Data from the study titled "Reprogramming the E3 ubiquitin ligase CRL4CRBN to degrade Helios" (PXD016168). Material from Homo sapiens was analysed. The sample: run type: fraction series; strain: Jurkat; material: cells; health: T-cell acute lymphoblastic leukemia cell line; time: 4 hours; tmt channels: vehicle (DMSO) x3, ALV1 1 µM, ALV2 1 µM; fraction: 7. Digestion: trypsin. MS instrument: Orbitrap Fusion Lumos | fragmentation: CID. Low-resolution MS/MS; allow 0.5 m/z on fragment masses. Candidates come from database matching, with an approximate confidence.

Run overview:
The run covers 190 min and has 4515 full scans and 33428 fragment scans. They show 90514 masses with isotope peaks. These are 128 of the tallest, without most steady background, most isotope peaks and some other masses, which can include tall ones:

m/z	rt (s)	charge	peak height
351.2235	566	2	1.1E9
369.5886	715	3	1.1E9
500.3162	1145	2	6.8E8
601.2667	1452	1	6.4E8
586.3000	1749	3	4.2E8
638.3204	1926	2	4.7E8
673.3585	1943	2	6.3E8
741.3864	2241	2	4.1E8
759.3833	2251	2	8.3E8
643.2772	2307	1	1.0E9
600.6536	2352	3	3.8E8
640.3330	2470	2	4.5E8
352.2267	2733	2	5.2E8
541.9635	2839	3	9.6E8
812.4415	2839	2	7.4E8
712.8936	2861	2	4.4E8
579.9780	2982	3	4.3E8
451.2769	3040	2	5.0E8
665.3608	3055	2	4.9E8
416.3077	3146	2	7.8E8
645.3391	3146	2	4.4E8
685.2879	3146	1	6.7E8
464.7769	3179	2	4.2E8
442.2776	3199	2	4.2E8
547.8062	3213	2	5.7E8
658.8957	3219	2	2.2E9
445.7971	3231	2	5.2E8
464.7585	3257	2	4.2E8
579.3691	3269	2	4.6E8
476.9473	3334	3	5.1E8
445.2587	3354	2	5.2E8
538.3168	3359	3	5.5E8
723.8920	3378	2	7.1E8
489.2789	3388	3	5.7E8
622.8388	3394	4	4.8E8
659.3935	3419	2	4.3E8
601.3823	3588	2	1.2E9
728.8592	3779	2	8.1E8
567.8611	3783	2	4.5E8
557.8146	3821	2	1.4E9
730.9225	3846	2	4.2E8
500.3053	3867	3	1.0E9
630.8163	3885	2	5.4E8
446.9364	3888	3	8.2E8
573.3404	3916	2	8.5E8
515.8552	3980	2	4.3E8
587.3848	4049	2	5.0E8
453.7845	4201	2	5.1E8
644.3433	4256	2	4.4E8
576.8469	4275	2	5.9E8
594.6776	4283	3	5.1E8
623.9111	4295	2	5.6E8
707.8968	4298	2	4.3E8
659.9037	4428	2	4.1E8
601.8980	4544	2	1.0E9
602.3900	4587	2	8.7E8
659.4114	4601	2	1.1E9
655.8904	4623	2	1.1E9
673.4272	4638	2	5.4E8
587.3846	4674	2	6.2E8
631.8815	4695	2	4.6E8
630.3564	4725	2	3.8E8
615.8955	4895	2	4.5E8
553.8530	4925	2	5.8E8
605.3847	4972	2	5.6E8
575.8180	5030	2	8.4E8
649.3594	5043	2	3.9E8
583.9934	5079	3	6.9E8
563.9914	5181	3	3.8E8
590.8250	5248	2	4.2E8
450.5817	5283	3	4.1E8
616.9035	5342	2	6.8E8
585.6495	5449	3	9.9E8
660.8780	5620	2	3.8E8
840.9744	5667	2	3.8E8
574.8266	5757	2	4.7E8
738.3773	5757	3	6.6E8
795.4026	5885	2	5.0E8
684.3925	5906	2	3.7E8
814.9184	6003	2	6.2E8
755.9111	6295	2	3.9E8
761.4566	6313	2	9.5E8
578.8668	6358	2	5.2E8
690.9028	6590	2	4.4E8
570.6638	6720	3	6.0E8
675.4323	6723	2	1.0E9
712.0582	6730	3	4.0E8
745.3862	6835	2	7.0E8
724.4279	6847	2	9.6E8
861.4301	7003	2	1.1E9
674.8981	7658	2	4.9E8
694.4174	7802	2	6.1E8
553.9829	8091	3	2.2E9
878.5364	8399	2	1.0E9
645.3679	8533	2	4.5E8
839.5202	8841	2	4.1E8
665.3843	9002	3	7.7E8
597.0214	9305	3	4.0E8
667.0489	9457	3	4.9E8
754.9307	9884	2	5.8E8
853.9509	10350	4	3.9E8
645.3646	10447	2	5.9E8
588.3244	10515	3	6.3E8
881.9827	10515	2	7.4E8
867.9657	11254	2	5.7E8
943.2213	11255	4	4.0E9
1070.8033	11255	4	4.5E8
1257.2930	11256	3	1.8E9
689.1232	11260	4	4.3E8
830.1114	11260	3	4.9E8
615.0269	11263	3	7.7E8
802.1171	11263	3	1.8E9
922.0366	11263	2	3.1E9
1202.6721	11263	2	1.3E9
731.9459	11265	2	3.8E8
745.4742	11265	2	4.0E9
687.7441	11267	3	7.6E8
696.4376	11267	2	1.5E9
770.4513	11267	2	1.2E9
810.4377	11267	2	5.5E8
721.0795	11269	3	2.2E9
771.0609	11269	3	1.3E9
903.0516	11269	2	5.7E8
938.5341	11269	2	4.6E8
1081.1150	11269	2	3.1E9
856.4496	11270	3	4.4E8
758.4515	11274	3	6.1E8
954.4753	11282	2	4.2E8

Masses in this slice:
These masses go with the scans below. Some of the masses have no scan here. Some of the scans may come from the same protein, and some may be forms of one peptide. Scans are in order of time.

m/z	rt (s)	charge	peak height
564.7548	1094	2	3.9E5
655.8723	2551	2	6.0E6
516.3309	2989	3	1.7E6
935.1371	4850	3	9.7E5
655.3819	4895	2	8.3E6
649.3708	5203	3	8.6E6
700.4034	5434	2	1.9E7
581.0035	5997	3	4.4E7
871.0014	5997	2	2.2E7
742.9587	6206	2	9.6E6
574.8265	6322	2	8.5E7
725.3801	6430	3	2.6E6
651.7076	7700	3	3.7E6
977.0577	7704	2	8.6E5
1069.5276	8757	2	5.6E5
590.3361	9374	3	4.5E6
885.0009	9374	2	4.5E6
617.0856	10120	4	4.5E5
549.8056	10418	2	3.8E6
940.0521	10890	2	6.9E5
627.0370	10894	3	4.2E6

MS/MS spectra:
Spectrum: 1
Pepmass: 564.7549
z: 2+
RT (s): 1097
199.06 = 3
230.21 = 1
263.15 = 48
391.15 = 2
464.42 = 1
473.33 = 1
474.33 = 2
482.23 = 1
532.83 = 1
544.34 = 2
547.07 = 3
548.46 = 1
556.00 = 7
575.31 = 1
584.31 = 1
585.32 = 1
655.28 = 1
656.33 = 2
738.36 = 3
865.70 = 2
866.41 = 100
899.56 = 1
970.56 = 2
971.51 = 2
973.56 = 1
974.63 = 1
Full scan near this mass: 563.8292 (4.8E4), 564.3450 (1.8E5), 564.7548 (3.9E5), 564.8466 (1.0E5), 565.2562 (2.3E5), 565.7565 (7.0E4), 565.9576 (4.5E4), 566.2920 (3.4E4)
Best candidate: [+229.1629]-NAC[+57.0215]YQPM[+15.9949] (90%)
Source protein: ATPase family AAA domain-containing protein 2 (ATAD2, Q6PL18)
Marked peaks:
y2: 263.15
y3: 391.15
precursor-H2O++: 556.00
b4: 738.36
b5: 866.41

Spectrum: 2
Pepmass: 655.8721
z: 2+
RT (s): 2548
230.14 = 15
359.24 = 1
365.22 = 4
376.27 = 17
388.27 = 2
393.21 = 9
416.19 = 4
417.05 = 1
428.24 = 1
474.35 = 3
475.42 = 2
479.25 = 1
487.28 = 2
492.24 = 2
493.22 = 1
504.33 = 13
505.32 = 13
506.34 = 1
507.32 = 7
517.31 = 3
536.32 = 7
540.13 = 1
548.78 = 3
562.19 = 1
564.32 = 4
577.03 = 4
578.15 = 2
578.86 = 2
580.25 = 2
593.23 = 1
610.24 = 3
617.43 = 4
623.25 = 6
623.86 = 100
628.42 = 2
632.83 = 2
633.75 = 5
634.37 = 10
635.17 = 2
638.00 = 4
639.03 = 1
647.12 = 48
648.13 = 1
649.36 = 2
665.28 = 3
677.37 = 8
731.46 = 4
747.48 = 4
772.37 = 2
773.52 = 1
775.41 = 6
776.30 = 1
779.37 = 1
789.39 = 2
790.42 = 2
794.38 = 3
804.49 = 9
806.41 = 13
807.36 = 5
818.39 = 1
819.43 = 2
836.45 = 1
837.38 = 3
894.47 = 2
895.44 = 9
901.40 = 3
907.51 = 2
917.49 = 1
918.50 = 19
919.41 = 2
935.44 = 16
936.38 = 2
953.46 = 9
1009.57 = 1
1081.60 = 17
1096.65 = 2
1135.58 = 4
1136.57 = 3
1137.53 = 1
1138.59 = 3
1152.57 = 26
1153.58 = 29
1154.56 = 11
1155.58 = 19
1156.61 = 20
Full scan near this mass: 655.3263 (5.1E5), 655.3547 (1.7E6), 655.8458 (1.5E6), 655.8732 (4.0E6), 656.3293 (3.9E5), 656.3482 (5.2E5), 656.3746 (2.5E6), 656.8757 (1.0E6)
Best candidate: [+229.1629]-YNGLEEK[+229.1629] (99%)
Source protein: AT-rich interactive domain-containing protein 4B (ARID4B, Q4LE39)
Marked peaks:
a1: 365.22
y1: 376.27
b1: 393.21
y2: 505.32
y2 isotope: 506.34
b2: 507.32
a3: 536.32
b3: 564.32
y3-NH3: 617.43
y3: 634.37
y3 isotope: 635.17
precursor-H2O++: 647.12
b4: 677.37
y4: 747.48
b5-NH3: 789.39
y5: 804.49
b5: 806.41
b5 isotope: 807.36
y6-NH3: 901.40
y6: 918.50
y6 isotope: 919.41
b6: 935.44
b6 isotope: 936.38

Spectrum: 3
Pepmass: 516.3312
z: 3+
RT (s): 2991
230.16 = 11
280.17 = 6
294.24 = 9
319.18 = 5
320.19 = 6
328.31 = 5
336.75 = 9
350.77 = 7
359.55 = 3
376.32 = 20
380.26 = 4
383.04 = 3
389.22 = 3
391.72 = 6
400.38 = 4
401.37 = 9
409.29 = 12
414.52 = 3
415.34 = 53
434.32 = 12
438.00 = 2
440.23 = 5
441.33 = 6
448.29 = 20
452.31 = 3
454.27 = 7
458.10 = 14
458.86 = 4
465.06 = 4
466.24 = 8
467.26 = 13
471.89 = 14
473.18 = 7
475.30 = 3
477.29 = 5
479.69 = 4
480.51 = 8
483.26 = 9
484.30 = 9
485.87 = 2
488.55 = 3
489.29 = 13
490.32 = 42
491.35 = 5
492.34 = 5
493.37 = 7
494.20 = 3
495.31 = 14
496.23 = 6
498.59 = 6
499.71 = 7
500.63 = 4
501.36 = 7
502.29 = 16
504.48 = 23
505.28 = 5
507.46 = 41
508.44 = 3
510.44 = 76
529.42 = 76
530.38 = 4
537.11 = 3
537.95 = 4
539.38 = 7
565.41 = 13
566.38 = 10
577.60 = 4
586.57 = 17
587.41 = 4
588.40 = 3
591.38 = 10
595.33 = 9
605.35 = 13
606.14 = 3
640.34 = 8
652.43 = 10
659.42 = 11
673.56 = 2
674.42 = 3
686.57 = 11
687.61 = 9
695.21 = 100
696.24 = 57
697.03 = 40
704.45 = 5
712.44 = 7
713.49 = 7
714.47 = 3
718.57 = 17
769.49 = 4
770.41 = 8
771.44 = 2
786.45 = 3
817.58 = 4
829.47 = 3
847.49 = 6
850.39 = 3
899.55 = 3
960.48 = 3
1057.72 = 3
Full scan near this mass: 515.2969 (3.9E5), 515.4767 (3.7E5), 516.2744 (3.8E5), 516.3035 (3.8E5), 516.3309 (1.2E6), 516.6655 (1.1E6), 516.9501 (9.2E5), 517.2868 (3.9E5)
Best candidate: [+229.1629]-K[+229.1629]IEIDNK[+229.1629] (99%)
Source protein: Centromere protein C (CENPC, Q03188)
Marked peaks:
b1++: 294.24
y1: 376.32
b3++: 415.34
b4++ or y6-H2O++: 471.89
y2: 490.32
y2 isotope: 491.35
precursor-H2O+++: 510.44
b5++: 529.42
b6++: 586.57
y3: 605.35
y4: 718.57
y5: 847.49
y6: 960.48
b5: 1057.72

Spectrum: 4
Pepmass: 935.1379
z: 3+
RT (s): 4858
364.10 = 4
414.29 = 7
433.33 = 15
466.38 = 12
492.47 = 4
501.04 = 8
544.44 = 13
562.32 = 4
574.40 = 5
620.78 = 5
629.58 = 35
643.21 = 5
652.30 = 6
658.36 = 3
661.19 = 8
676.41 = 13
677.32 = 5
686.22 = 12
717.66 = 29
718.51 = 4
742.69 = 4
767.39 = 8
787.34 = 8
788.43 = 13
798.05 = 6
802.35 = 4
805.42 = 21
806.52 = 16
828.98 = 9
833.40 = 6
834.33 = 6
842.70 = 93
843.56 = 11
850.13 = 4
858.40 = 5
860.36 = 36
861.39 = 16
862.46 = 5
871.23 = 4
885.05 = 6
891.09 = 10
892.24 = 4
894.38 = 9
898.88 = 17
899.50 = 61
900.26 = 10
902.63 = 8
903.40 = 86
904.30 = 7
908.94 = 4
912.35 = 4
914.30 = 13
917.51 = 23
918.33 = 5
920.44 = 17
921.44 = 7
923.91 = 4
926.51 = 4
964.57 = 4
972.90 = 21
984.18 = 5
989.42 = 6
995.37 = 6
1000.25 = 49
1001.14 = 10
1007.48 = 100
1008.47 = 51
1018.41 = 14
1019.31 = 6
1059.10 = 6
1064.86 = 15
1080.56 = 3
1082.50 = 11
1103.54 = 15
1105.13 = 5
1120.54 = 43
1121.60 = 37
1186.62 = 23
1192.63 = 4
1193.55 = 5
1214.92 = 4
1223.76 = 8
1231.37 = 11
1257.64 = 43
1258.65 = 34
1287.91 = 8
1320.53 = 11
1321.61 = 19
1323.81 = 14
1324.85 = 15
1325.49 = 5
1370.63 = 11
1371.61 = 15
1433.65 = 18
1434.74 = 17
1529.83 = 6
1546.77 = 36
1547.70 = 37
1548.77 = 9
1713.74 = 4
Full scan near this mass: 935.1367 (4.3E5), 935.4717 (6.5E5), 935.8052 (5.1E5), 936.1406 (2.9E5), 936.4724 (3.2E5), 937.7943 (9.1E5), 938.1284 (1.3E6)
Best candidate: [+229.1629]-IAC[+57.0215]NGDASSSQIIHISDENEGK[+229.1629] (99%)
Source protein: ATPase family AAA domain-containing protein 2 (ATAD2, Q6PL18)
Marked peaks:
b2: 414.29
y2: 433.33
b7++: 466.38
y3: 562.32
b3: 574.40
y9++: 629.58
y4-H2O: 658.36
b11++: 661.19
y4: 676.41
y4 isotope: 677.32
b12++: 717.66
y11++: 742.69
y5-H2O: 787.34
y5-NH3: 788.43
y5: 805.42
b14-H2O++: 833.40
b14++: 842.70
y13++: 850.13
b6: 860.36
b6 isotope: 861.39
b15++: 898.88
y6-NH3 or a7: 903.40
y6: 920.44
y6 isotope: 921.44
y16++: 972.90
y7-H2O: 989.42
b17++: 1000.25
y7: 1007.48
y7 isotope: 1008.47
b8: 1018.41
b8 isotope: 1019.31
b18++: 1064.86
y8-NH3: 1103.54
y8: 1120.54
b10: 1192.63
y21++: 1231.37
y9: 1257.64
y9 isotope: 1258.65
b11: 1320.53
y10: 1370.63
b12: 1433.65
b12 isotope: 1434.74
b13: 1546.77
b13 isotope: 1547.70

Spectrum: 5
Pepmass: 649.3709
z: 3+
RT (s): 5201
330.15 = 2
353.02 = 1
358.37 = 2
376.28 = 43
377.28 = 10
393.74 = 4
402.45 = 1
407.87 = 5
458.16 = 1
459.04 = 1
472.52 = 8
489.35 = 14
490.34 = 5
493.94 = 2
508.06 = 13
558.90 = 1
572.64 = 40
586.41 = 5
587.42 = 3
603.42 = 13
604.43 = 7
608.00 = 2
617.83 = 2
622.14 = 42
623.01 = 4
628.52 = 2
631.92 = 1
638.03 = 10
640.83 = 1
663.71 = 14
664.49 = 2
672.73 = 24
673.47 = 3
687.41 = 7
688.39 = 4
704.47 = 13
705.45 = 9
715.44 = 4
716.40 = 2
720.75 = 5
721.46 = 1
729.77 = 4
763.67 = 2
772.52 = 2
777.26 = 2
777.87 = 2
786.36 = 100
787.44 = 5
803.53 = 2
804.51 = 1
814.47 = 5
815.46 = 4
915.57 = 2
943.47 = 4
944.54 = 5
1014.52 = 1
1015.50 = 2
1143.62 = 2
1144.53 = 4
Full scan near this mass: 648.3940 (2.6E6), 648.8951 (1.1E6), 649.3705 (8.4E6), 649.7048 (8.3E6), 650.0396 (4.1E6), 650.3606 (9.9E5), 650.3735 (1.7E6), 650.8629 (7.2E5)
Best candidate: [+229.1629]-TQQQVEAEVTNIK[+229.1629] (99%)
Source protein: COP9 signalosome complex subunit 7b (COPS7B, Q9H9Q2)
Marked peaks:
y1: 376.28
y1 isotope: 377.28
b6++: 472.52
y2: 489.35
y2 isotope: 490.34
b7++: 508.06
b8++: 572.64
y3-NH3: 586.41
y3: 603.42
b9++: 622.14
b10-H2O++ or b10-NH3++: 663.71
b10++: 672.73
y4: 704.47
b4: 715.44
b4 isotope: 716.40
b12++: 786.36
b5: 814.47
b6: 943.47
b7: 1014.52
b8: 1143.62

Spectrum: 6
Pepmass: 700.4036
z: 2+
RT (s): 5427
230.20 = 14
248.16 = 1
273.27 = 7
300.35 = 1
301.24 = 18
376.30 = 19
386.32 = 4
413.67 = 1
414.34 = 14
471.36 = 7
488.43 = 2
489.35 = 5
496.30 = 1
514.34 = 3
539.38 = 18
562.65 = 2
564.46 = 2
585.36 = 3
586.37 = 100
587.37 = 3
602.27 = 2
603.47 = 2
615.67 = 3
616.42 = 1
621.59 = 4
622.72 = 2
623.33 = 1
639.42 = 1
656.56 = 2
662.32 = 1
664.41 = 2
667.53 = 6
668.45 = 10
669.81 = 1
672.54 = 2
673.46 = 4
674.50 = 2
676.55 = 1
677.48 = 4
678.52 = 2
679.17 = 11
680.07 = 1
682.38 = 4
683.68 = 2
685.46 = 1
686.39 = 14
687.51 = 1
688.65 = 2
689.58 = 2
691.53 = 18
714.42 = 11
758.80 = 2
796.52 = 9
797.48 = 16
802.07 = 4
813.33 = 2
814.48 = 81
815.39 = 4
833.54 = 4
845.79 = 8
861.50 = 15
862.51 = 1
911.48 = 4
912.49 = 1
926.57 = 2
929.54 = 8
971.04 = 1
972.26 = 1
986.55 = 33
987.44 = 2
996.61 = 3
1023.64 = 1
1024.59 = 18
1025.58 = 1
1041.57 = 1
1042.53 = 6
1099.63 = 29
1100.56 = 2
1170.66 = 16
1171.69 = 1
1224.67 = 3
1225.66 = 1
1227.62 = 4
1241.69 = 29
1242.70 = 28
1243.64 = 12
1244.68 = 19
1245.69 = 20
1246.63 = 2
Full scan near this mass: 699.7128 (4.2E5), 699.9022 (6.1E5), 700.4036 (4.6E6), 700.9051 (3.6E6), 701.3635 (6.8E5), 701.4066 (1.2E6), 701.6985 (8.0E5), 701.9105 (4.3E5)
Best candidate: [+229.1629]-ALGDQFYK[+229.1629] (99%)
Source protein: Zinc finger protein DPF3 (DPF3, Q92784)
Marked peaks:
a1: 273.27
b1: 301.24
y1: 376.30
a2: 386.32
b2: 414.34
b3: 471.36
y2: 539.38
b4: 586.37
b4 isotope: 587.37
y3-H2O: 668.45
y3: 686.39
y3 isotope: 687.51
precursor-H2O++: 691.53
b5: 714.42
y4-H2O: 796.52
y4-NH3: 797.48
y4: 814.48
y4 isotope: 815.39
a6: 833.54
b6: 861.50
b6 isotope: 862.51
y5-H2O: 911.48
y5: 929.54
y6: 986.55
y6 isotope: 987.44
a7: 996.61
b7: 1024.59
b7 isotope: 1025.58
y7: 1099.63
y7 isotope: 1100.56

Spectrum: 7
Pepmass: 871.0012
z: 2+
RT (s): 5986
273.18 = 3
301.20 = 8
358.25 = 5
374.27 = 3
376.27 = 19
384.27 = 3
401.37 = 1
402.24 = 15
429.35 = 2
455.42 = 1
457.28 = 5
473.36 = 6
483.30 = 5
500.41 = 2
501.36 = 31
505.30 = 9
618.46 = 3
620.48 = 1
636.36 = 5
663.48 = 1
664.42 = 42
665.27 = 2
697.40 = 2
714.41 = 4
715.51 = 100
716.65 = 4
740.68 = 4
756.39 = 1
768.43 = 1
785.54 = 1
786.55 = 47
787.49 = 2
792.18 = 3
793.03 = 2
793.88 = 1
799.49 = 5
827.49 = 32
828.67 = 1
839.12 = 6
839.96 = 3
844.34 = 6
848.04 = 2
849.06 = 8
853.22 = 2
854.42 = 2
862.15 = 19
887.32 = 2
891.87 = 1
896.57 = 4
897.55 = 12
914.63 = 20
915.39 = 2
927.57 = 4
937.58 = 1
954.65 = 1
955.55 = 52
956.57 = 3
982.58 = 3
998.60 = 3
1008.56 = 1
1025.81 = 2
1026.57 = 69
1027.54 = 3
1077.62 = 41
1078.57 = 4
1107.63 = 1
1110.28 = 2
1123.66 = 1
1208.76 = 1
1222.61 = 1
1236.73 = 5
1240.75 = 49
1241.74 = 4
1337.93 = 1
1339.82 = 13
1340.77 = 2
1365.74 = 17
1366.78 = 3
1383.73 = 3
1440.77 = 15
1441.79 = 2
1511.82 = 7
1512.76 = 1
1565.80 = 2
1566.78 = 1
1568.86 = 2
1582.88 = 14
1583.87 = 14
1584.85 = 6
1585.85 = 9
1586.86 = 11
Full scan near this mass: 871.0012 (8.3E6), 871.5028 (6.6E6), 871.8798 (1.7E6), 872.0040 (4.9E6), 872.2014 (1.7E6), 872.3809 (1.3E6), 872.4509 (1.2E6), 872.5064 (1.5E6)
Best candidate: [+229.1629]-ATVYYQAPLEK[+229.1629] (99%)
Source protein: ATPase family AAA domain-containing protein 2 (ATAD2, Q6PL18)
Marked peaks:
a1: 273.18
b1: 301.20
y1-H2O: 358.25
a2: 374.27
y1: 376.27
b2-H2O: 384.27
b2: 402.24
a3: 473.36
b3-H2O: 483.30
b3: 501.36
y2: 505.30
y3: 618.46
a4: 636.36
b4: 664.42
b4 isotope: 665.27
y4: 715.51
y4 isotope: 716.65
y5: 786.55
y5 isotope: 787.49
a5: 799.49
b5: 827.49
b5 isotope: 828.67
precursor-H2O++: 862.15
y6-H2O: 896.57
y6-NH3: 897.55
y6: 914.63
a6: 927.57
b6: 955.55
b6 isotope: 956.57
a7: 998.60
b7: 1026.57
b7 isotope: 1027.54
y7: 1077.62
y7 isotope: 1078.57
b8: 1123.66
b9: 1236.73
y8: 1240.75
y8 isotope: 1241.74
y9: 1339.82
y9 isotope: 1340.77
b10: 1365.74
b10 isotope: 1366.78
y10: 1440.77
y10 isotope: 1441.79

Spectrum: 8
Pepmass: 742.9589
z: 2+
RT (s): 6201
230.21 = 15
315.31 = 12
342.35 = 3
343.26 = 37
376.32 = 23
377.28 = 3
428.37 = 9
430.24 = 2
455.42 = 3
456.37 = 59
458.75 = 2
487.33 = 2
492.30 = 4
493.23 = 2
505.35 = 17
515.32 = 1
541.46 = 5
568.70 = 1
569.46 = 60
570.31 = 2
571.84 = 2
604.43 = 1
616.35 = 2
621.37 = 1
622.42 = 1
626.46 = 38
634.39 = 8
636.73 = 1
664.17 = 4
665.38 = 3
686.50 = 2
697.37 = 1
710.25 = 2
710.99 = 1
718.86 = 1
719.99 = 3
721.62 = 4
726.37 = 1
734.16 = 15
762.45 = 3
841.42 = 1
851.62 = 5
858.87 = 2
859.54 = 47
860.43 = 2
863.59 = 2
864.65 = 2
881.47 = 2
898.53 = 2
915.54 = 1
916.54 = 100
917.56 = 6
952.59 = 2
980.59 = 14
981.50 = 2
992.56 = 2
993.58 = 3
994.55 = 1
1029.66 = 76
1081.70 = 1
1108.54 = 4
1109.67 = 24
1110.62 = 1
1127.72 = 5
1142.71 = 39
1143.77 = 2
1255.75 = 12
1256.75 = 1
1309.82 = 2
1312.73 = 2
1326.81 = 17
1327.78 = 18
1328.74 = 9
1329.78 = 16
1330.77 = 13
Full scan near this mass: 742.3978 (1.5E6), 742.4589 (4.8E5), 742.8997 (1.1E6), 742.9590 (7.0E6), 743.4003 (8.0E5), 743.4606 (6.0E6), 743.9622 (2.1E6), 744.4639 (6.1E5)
Best candidate: [+229.1629]-LILGPQEEK[+229.1629] (99%)
Source protein: Centromere protein C (CENPC, Q03188)
Marked peaks:
a1: 315.31
b1: 343.26
y1: 376.32
y1 isotope: 377.28
a2: 428.37
b2: 456.37
y2: 505.35
a3: 541.46
b3: 569.46
b3 isotope: 570.31
b4: 626.46
y3: 634.39
precursor-H2O++: 734.16
y4: 762.45
b6: 851.62
y5: 859.54
y5 isotope: 860.43
y6-H2O: 898.53
y6: 916.54
y6 isotope: 917.56
b7: 980.59
b7 isotope: 981.50
y7: 1029.66
b8: 1109.67
b8 isotope: 1110.62
y8: 1142.71
y8 isotope: 1143.77

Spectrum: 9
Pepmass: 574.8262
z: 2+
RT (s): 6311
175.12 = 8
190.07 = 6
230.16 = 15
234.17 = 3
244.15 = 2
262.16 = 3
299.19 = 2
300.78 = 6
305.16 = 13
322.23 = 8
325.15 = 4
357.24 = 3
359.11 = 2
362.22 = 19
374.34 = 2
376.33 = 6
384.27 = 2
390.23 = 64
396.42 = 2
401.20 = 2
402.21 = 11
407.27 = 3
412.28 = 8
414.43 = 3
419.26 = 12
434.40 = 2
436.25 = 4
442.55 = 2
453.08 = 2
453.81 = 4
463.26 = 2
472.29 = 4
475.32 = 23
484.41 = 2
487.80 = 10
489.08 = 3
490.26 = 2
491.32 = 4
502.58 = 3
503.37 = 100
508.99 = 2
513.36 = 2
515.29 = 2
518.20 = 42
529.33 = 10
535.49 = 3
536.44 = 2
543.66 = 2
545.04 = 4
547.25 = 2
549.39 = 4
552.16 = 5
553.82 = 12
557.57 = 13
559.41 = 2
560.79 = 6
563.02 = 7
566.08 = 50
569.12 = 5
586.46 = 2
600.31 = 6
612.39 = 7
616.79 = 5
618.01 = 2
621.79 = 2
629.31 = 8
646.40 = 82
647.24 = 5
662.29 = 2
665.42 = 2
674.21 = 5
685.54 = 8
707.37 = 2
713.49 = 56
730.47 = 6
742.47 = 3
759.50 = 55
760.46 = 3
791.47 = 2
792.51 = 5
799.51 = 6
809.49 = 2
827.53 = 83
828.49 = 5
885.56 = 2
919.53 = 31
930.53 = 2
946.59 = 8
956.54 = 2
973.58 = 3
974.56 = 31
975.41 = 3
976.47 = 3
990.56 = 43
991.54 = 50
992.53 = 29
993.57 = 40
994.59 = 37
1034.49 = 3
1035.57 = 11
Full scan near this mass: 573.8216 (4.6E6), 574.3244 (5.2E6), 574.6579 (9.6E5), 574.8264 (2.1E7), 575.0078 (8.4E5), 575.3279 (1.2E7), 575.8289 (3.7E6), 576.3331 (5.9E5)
Best candidate: [+229.1629]-C[+57.0215]LPLNFR (99%)
Source protein: ATPase family AAA domain-containing protein 2 (ATAD2, Q6PL18) (or a close relative)
Marked peaks:
y1: 175.12
y2-NH3: 305.16
y2: 322.23
a1: 362.22
b1: 390.23
y3-NH3: 419.26
y3: 436.25
a2: 475.32
b2: 503.37
y4: 549.39
precursor-H2O++: 566.08
b3: 600.31
y5-NH3: 629.31
y5: 646.40
y5 isotope: 647.24
a4: 685.54
b4: 713.49
y6-NH3: 742.47
y6: 759.50
y6 isotope: 760.46
a5: 799.51
b5-H2O: 809.49
b5: 827.53
b5 isotope: 828.49
a6: 946.59
b6-H2O: 956.54
b6: 974.56
b6 isotope: 975.41

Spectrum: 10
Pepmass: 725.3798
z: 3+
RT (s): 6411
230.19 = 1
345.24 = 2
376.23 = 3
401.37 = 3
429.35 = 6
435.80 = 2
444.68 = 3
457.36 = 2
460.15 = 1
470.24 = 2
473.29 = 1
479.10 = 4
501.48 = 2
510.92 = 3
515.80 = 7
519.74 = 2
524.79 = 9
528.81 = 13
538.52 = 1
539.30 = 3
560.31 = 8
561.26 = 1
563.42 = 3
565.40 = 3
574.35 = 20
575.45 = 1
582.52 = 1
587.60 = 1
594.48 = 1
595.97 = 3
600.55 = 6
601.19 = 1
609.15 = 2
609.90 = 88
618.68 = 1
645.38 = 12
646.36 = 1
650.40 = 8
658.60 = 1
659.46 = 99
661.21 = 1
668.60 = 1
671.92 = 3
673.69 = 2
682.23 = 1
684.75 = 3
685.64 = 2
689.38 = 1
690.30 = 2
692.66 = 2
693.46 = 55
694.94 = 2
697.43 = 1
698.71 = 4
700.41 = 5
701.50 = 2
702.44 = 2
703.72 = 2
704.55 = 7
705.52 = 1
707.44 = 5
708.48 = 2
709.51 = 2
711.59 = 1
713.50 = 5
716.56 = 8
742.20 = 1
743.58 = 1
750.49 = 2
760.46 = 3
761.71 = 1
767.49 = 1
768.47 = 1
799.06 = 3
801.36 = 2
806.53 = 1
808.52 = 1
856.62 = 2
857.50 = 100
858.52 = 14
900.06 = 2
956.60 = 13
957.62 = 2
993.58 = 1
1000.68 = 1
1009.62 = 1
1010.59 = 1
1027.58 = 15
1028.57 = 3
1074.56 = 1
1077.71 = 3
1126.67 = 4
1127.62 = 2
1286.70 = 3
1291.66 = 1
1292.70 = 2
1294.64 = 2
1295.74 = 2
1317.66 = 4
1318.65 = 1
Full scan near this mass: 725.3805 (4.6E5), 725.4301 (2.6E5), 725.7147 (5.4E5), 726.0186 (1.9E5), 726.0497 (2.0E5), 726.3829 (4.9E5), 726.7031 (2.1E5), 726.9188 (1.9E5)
Best candidate: [+229.1629]-DAFHTSC[+57.0215]VAVPSISQGLR (99%)
Source protein: Lysine-specific demethylase 5B (KDM5B, Q9UGL1)
Marked peaks:
b5++: 401.37
y8++: 429.35
b7++: 524.79
y5: 560.31
y5 isotope: 561.26
b3: 563.42
b8++: 574.35
b9++: 609.90
b10-H2O++: 650.40
b10++: 659.46
b4: 700.41
b4 isotope: 701.50
y7: 760.46
b13-H2O++: 799.06
y8: 857.50
y8 isotope: 858.52
y9: 956.60
y9 isotope: 957.62
y10: 1027.58
y10 isotope: 1028.57
y11: 1126.67
y11 isotope: 1127.62
y12: 1286.70
b10: 1317.66
b10 isotope: 1318.65

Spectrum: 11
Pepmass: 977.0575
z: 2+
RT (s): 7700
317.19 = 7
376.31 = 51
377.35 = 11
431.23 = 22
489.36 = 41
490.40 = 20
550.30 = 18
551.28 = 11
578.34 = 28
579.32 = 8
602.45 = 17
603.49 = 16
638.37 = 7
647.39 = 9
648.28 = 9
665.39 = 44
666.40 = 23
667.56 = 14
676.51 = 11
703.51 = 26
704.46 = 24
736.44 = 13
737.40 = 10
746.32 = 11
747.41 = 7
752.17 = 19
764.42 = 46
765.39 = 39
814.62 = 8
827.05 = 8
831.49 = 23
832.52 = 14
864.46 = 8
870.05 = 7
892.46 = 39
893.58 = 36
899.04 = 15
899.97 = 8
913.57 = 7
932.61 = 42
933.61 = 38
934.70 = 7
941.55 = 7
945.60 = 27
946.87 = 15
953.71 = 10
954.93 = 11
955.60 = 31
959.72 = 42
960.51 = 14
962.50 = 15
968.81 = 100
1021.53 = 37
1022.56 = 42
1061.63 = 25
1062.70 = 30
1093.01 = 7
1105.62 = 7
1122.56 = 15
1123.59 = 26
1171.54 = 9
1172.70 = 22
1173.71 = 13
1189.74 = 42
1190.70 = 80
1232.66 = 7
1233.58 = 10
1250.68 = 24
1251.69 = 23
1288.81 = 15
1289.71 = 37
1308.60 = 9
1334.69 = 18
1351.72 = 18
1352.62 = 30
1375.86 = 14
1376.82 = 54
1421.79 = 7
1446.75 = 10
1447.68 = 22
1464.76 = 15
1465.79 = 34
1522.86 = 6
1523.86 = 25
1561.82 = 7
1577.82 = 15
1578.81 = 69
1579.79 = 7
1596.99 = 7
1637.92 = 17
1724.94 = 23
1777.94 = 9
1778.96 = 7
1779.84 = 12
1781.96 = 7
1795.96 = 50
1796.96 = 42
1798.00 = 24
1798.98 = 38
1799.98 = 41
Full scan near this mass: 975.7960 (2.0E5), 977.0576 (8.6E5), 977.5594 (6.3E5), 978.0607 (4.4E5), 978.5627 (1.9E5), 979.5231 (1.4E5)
Best candidate: [+229.1629]-SNFSVQETQTLLK[+229.1629] (99%)
Source protein: Myb/SANT-like DNA-binding domain-containing protein 4 (MSANTD4, Q8NCY6)
Marked peaks:
b1: 317.19
y1: 376.31
y1 isotope: 377.35
b2: 431.23
y2: 489.36
a3: 550.30
b3: 578.34
b3 isotope: 579.32
y3: 602.45
b4-H2O: 647.39
b4: 665.39
b4 isotope: 666.40
y4: 703.51
a5: 736.44
b5-H2O: 746.32
b5: 764.42
y5-NH3: 814.62
y5: 831.49
y5 isotope: 832.52
a6: 864.46
b6: 892.46
y6: 932.61
b7: 1021.53
y7: 1061.63
b8-NH3: 1105.62
b8: 1122.56
y8-NH3: 1172.70
y8-NH3 isotope: 1173.71
y8: 1189.74
b9-H2O: 1232.66
b9-NH3: 1233.58
b9: 1250.68
b9 isotope: 1251.69
y9: 1288.81
b10-NH3: 1334.69
b10: 1351.72
y10: 1375.86
b11-H2O: 1446.75
b11-NH3: 1447.68
b11: 1464.76
y11: 1522.86
b12: 1577.82

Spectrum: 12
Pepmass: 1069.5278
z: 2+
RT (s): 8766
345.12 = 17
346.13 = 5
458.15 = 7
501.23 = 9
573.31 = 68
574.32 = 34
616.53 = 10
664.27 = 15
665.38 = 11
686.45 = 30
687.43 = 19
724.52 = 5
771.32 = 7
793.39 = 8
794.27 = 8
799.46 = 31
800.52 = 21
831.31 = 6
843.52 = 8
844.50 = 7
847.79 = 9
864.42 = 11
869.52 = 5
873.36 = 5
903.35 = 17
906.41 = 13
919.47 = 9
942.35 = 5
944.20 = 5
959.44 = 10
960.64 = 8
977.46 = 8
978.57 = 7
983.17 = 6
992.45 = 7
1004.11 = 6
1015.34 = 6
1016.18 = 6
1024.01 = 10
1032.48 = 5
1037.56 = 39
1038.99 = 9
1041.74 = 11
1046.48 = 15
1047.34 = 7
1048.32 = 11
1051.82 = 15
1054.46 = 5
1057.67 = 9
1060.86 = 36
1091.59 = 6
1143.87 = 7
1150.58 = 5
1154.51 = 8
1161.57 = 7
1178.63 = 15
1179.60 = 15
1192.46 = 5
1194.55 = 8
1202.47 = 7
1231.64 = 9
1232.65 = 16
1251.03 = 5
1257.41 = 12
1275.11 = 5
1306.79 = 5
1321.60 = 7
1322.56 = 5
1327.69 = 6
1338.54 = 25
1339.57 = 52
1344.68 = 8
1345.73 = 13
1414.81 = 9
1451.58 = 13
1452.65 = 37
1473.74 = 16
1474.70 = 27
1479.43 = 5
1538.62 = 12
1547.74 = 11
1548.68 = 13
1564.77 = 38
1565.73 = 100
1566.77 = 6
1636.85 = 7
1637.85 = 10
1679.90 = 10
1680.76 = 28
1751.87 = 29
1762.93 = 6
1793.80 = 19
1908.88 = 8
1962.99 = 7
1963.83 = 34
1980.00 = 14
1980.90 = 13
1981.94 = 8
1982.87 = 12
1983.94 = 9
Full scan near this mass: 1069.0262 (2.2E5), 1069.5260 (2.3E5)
Best candidate: [+229.1629]-DIDLIC[+57.0215]SN[+0.9840]ALEYNPDR (50%); alternatively [+229.1629]-DIDLIC[+57.0215]SNALEYNPDR via the M+1 peak (40%)
Source protein: ATPase family AAA domain-containing protein 2 (ATAD2, Q6PL18)
Marked peaks, taking the likeliest candidate:
b1: 345.12
b2: 458.15
y4: 501.23
b3: 573.31
b3 isotope: 574.32
y5: 664.27
b4: 686.45
y6: 793.39
b5: 799.46
b5 isotope: 800.52
y7: 906.41
b6 or y8-H2O: 959.44
y8: 977.46
b7: 1046.48
b7 isotope: 1047.34
precursor-H2O++: 1060.86
b8: 1161.57
b9: 1232.65
y11-H2O: 1321.60
b10-H2O: 1327.69
y11: 1339.57
b10: 1345.73
y12: 1452.65
b11: 1474.70
y13-H2O: 1547.74
y13-NH3: 1548.68
y13: 1565.73
y13 isotope: 1566.77
b12: 1637.85
y14: 1680.76
b13: 1751.87
y15: 1793.80
b15: 1963.83

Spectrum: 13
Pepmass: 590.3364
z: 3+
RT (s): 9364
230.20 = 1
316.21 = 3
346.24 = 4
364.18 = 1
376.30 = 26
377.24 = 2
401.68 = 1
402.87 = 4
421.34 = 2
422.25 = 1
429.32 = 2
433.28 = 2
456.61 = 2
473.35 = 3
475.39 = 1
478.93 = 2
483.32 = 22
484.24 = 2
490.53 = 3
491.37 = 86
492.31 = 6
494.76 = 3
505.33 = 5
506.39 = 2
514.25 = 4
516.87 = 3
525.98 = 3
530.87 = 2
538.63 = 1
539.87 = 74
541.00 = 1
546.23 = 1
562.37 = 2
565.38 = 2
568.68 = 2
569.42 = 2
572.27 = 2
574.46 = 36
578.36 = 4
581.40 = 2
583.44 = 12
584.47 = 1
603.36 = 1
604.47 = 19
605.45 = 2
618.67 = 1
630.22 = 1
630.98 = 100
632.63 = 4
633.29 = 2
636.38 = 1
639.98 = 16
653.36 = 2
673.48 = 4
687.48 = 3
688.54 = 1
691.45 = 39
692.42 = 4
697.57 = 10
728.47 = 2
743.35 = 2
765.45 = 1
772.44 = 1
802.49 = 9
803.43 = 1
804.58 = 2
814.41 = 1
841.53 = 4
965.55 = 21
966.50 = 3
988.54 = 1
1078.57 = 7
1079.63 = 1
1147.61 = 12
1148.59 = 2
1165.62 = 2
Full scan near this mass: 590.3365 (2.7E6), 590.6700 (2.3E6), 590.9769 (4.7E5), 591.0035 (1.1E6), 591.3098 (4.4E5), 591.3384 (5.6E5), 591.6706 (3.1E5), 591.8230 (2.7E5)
Best candidate: [+229.1629]-VVC[+57.0215]VDYISLDK[+229.1629] (99%)
Source protein: AT-rich interactive domain-containing protein 4B (ARID4B, Q4LE39)
Marked peaks:
y4++: 346.24
y1: 376.30
y1 isotope: 377.24
y5++: 402.87
y2-H2O: 473.35
b6++: 483.32
y2: 491.37
y2 isotope: 492.31
b7-H2O++: 530.87
b7++: 539.87
b8-H2O++: 574.46
b8++: 583.44
y3: 604.47
y3 isotope: 605.45
b9-H2O++: 630.98
b9++: 639.98
y4-H2O: 673.48
b4: 687.48
b4 isotope: 688.54
y4: 691.45
y4 isotope: 692.42
b10++: 697.57
b5: 802.49
b5 isotope: 803.43
y5: 804.58
b6: 965.55
b6 isotope: 966.50
b7: 1078.57
b7 isotope: 1079.63
b8-H2O: 1147.61
b8-H2O isotope: 1148.59

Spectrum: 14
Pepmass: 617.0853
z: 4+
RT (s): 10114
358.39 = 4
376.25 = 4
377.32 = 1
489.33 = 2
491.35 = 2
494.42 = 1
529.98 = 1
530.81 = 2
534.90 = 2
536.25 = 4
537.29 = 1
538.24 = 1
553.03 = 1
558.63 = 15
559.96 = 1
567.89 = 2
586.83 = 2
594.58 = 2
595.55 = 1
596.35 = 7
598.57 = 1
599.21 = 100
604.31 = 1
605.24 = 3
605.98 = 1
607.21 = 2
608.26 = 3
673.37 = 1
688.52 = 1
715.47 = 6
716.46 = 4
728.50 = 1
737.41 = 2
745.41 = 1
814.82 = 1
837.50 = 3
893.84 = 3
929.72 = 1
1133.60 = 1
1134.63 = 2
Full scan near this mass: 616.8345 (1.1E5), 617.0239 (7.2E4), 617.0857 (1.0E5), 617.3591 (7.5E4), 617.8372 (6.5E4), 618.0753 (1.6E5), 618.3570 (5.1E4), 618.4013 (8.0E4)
Best candidate: unidentified

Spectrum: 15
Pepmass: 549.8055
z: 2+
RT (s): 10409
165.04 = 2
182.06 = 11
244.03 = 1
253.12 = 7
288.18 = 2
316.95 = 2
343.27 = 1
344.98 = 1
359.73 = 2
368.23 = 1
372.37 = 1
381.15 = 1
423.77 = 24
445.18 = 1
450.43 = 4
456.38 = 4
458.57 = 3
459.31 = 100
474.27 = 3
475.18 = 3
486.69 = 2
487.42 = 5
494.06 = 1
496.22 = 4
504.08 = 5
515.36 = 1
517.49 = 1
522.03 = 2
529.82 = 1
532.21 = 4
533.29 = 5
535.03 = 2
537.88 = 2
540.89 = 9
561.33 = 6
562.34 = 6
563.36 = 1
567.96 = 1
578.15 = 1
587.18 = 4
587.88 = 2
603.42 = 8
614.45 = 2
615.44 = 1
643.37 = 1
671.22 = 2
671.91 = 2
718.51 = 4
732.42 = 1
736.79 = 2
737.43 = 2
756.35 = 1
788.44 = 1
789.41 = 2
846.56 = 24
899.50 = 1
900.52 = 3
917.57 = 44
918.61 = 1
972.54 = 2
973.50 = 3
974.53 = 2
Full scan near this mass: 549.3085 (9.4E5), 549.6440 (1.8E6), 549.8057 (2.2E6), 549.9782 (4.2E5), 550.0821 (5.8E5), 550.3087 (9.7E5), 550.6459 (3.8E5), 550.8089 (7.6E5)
Best candidate: [+229.1629]-LLFDQAY (99%)
Source protein: ATPase family AAA domain-containing protein 2 (ATAD2, Q6PL18) (or a close relative)
Marked peaks:
y1: 182.06
y2: 253.12
b2: 456.38
y4: 496.22
precursor-H2O++: 540.89
b3: 603.42
b4: 718.51
b5: 846.56
b6-NH3: 900.52
b6: 917.57
b6 isotope: 918.61

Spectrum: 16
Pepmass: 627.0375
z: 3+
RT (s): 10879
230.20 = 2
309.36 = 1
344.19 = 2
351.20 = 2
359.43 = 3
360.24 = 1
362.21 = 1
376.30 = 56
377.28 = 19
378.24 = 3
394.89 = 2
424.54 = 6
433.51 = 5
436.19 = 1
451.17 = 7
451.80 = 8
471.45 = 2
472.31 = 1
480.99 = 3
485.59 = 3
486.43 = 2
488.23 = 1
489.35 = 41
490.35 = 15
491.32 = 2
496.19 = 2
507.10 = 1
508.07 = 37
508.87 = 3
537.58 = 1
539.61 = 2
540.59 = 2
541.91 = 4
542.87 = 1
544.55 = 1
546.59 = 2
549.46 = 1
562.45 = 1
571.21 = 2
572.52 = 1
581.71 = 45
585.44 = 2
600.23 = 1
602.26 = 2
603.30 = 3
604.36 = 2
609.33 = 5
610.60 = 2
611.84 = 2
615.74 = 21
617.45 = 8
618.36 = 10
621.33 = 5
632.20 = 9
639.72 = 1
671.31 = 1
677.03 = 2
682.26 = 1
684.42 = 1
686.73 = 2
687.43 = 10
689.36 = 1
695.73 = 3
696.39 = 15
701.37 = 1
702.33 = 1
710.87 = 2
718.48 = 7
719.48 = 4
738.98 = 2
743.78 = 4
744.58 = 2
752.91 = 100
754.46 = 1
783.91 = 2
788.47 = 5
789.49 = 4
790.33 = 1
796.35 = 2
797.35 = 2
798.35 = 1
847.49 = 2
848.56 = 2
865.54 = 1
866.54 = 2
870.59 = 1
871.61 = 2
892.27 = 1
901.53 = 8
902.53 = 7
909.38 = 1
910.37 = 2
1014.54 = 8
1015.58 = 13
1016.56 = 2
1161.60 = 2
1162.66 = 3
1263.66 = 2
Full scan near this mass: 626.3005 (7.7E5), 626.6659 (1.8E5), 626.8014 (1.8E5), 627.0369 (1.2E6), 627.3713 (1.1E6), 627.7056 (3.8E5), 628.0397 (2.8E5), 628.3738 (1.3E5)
Best candidate: [+229.1629]-NEESVLLFTQIK[+229.1629] (99%)
Source protein: Centromere protein C (CENPC, Q03188)
Marked peaks:
y1: 376.30
y1 isotope: 377.28
y5++: 433.51
b6++: 451.17
y6-H2O++: 480.99
y2: 489.35
y2 isotope: 490.35
b7++: 508.07
y7++: 546.59
b8++: 581.71
y3: 617.45
b9++: 632.20
y4: 718.48
y4 isotope: 719.48
b11++: 752.91
b5: 788.47
b6: 901.53
b7: 1014.54

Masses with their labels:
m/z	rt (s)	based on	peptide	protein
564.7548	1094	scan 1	[+229.1629]-NAC[+57.0215]YQPM[+15.9949]	ATAD2
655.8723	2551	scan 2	[+229.1629]-YNGLEEK[+229.1629]	ARID4B
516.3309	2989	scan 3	[+229.1629]-K[+229.1629]IEIDNK[+229.1629]	CENPC
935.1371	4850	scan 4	[+229.1629]-IAC[+57.0215]NGDASSSQIIHISDENEGK[+229.1629]	ATAD2
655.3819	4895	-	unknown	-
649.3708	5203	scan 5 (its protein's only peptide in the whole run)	[+229.1629]-TQQQVEAEVTNIK[+229.1629]	COPS7B (rests on one peptide)
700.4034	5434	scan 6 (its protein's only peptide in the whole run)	[+229.1629]-ALGDQFYK[+229.1629]	DPF3 (rests on one peptide)
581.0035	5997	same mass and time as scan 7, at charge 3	[+229.1629]-ATVYYQAPLEK[+229.1629]	ATAD2
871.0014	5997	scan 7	[+229.1629]-ATVYYQAPLEK[+229.1629]	ATAD2
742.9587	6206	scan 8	[+229.1629]-LILGPQEEK[+229.1629]	CENPC
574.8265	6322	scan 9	[+229.1629]-C[+57.0215]LPLNFR	ATAD2 (or a close relative)
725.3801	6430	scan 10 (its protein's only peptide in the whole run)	[+229.1629]-DAFHTSC[+57.0215]VAVPSISQGLR	KDM5B (rests on one peptide)
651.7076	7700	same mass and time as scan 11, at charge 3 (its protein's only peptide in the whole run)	[+229.1629]-SNFSVQETQTLLK[+229.1629]	MSANTD4 (rests on one peptide)
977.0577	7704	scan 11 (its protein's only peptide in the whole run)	[+229.1629]-SNFSVQETQTLLK[+229.1629]	MSANTD4 (rests on one peptide)
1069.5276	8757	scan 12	[+229.1629]-DIDLIC[+57.0215]SN[+0.9840]ALEYNPDR (uncertain)	ATAD2
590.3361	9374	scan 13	[+229.1629]-VVC[+57.0215]VDYISLDK[+229.1629]	ARID4B
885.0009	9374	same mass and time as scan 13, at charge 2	[+229.1629]-VVC[+57.0215]VDYISLDK[+229.1629]	ARID4B
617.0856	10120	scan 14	unknown	-
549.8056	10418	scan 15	[+229.1629]-LLFDQAY	ATAD2 (or a close relative)
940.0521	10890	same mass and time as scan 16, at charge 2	[+229.1629]-NEESVLLFTQIK[+229.1629]	CENPC
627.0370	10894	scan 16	[+229.1629]-NEESVLLFTQIK[+229.1629]	CENPC

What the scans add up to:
- Scans 1, 4, 7, 9, 12 and 15: 6 peptides of ATPase family AAA domain-containing protein 2 (ATAD2, Q6PL18). These scans cover residues 301-311, 387-393, 515-521, 783-789, 1052-1067 and 1268-1289 of its 1390 residues. 2 of the peptides could also come from a close relative.
- Scans 2 and 13: 2 peptides of AT-rich interactive domain-containing protein 4B (ARID4B, Q4LE39). These scans cover residues 176-186 and 879-885 of its 1312 residues.
- Scans 3, 8 and 16: 3 peptides of Centromere protein C (CENPC, Q03188). These scans cover residues 217-223, 872-880 and 931-942 of its 943 residues.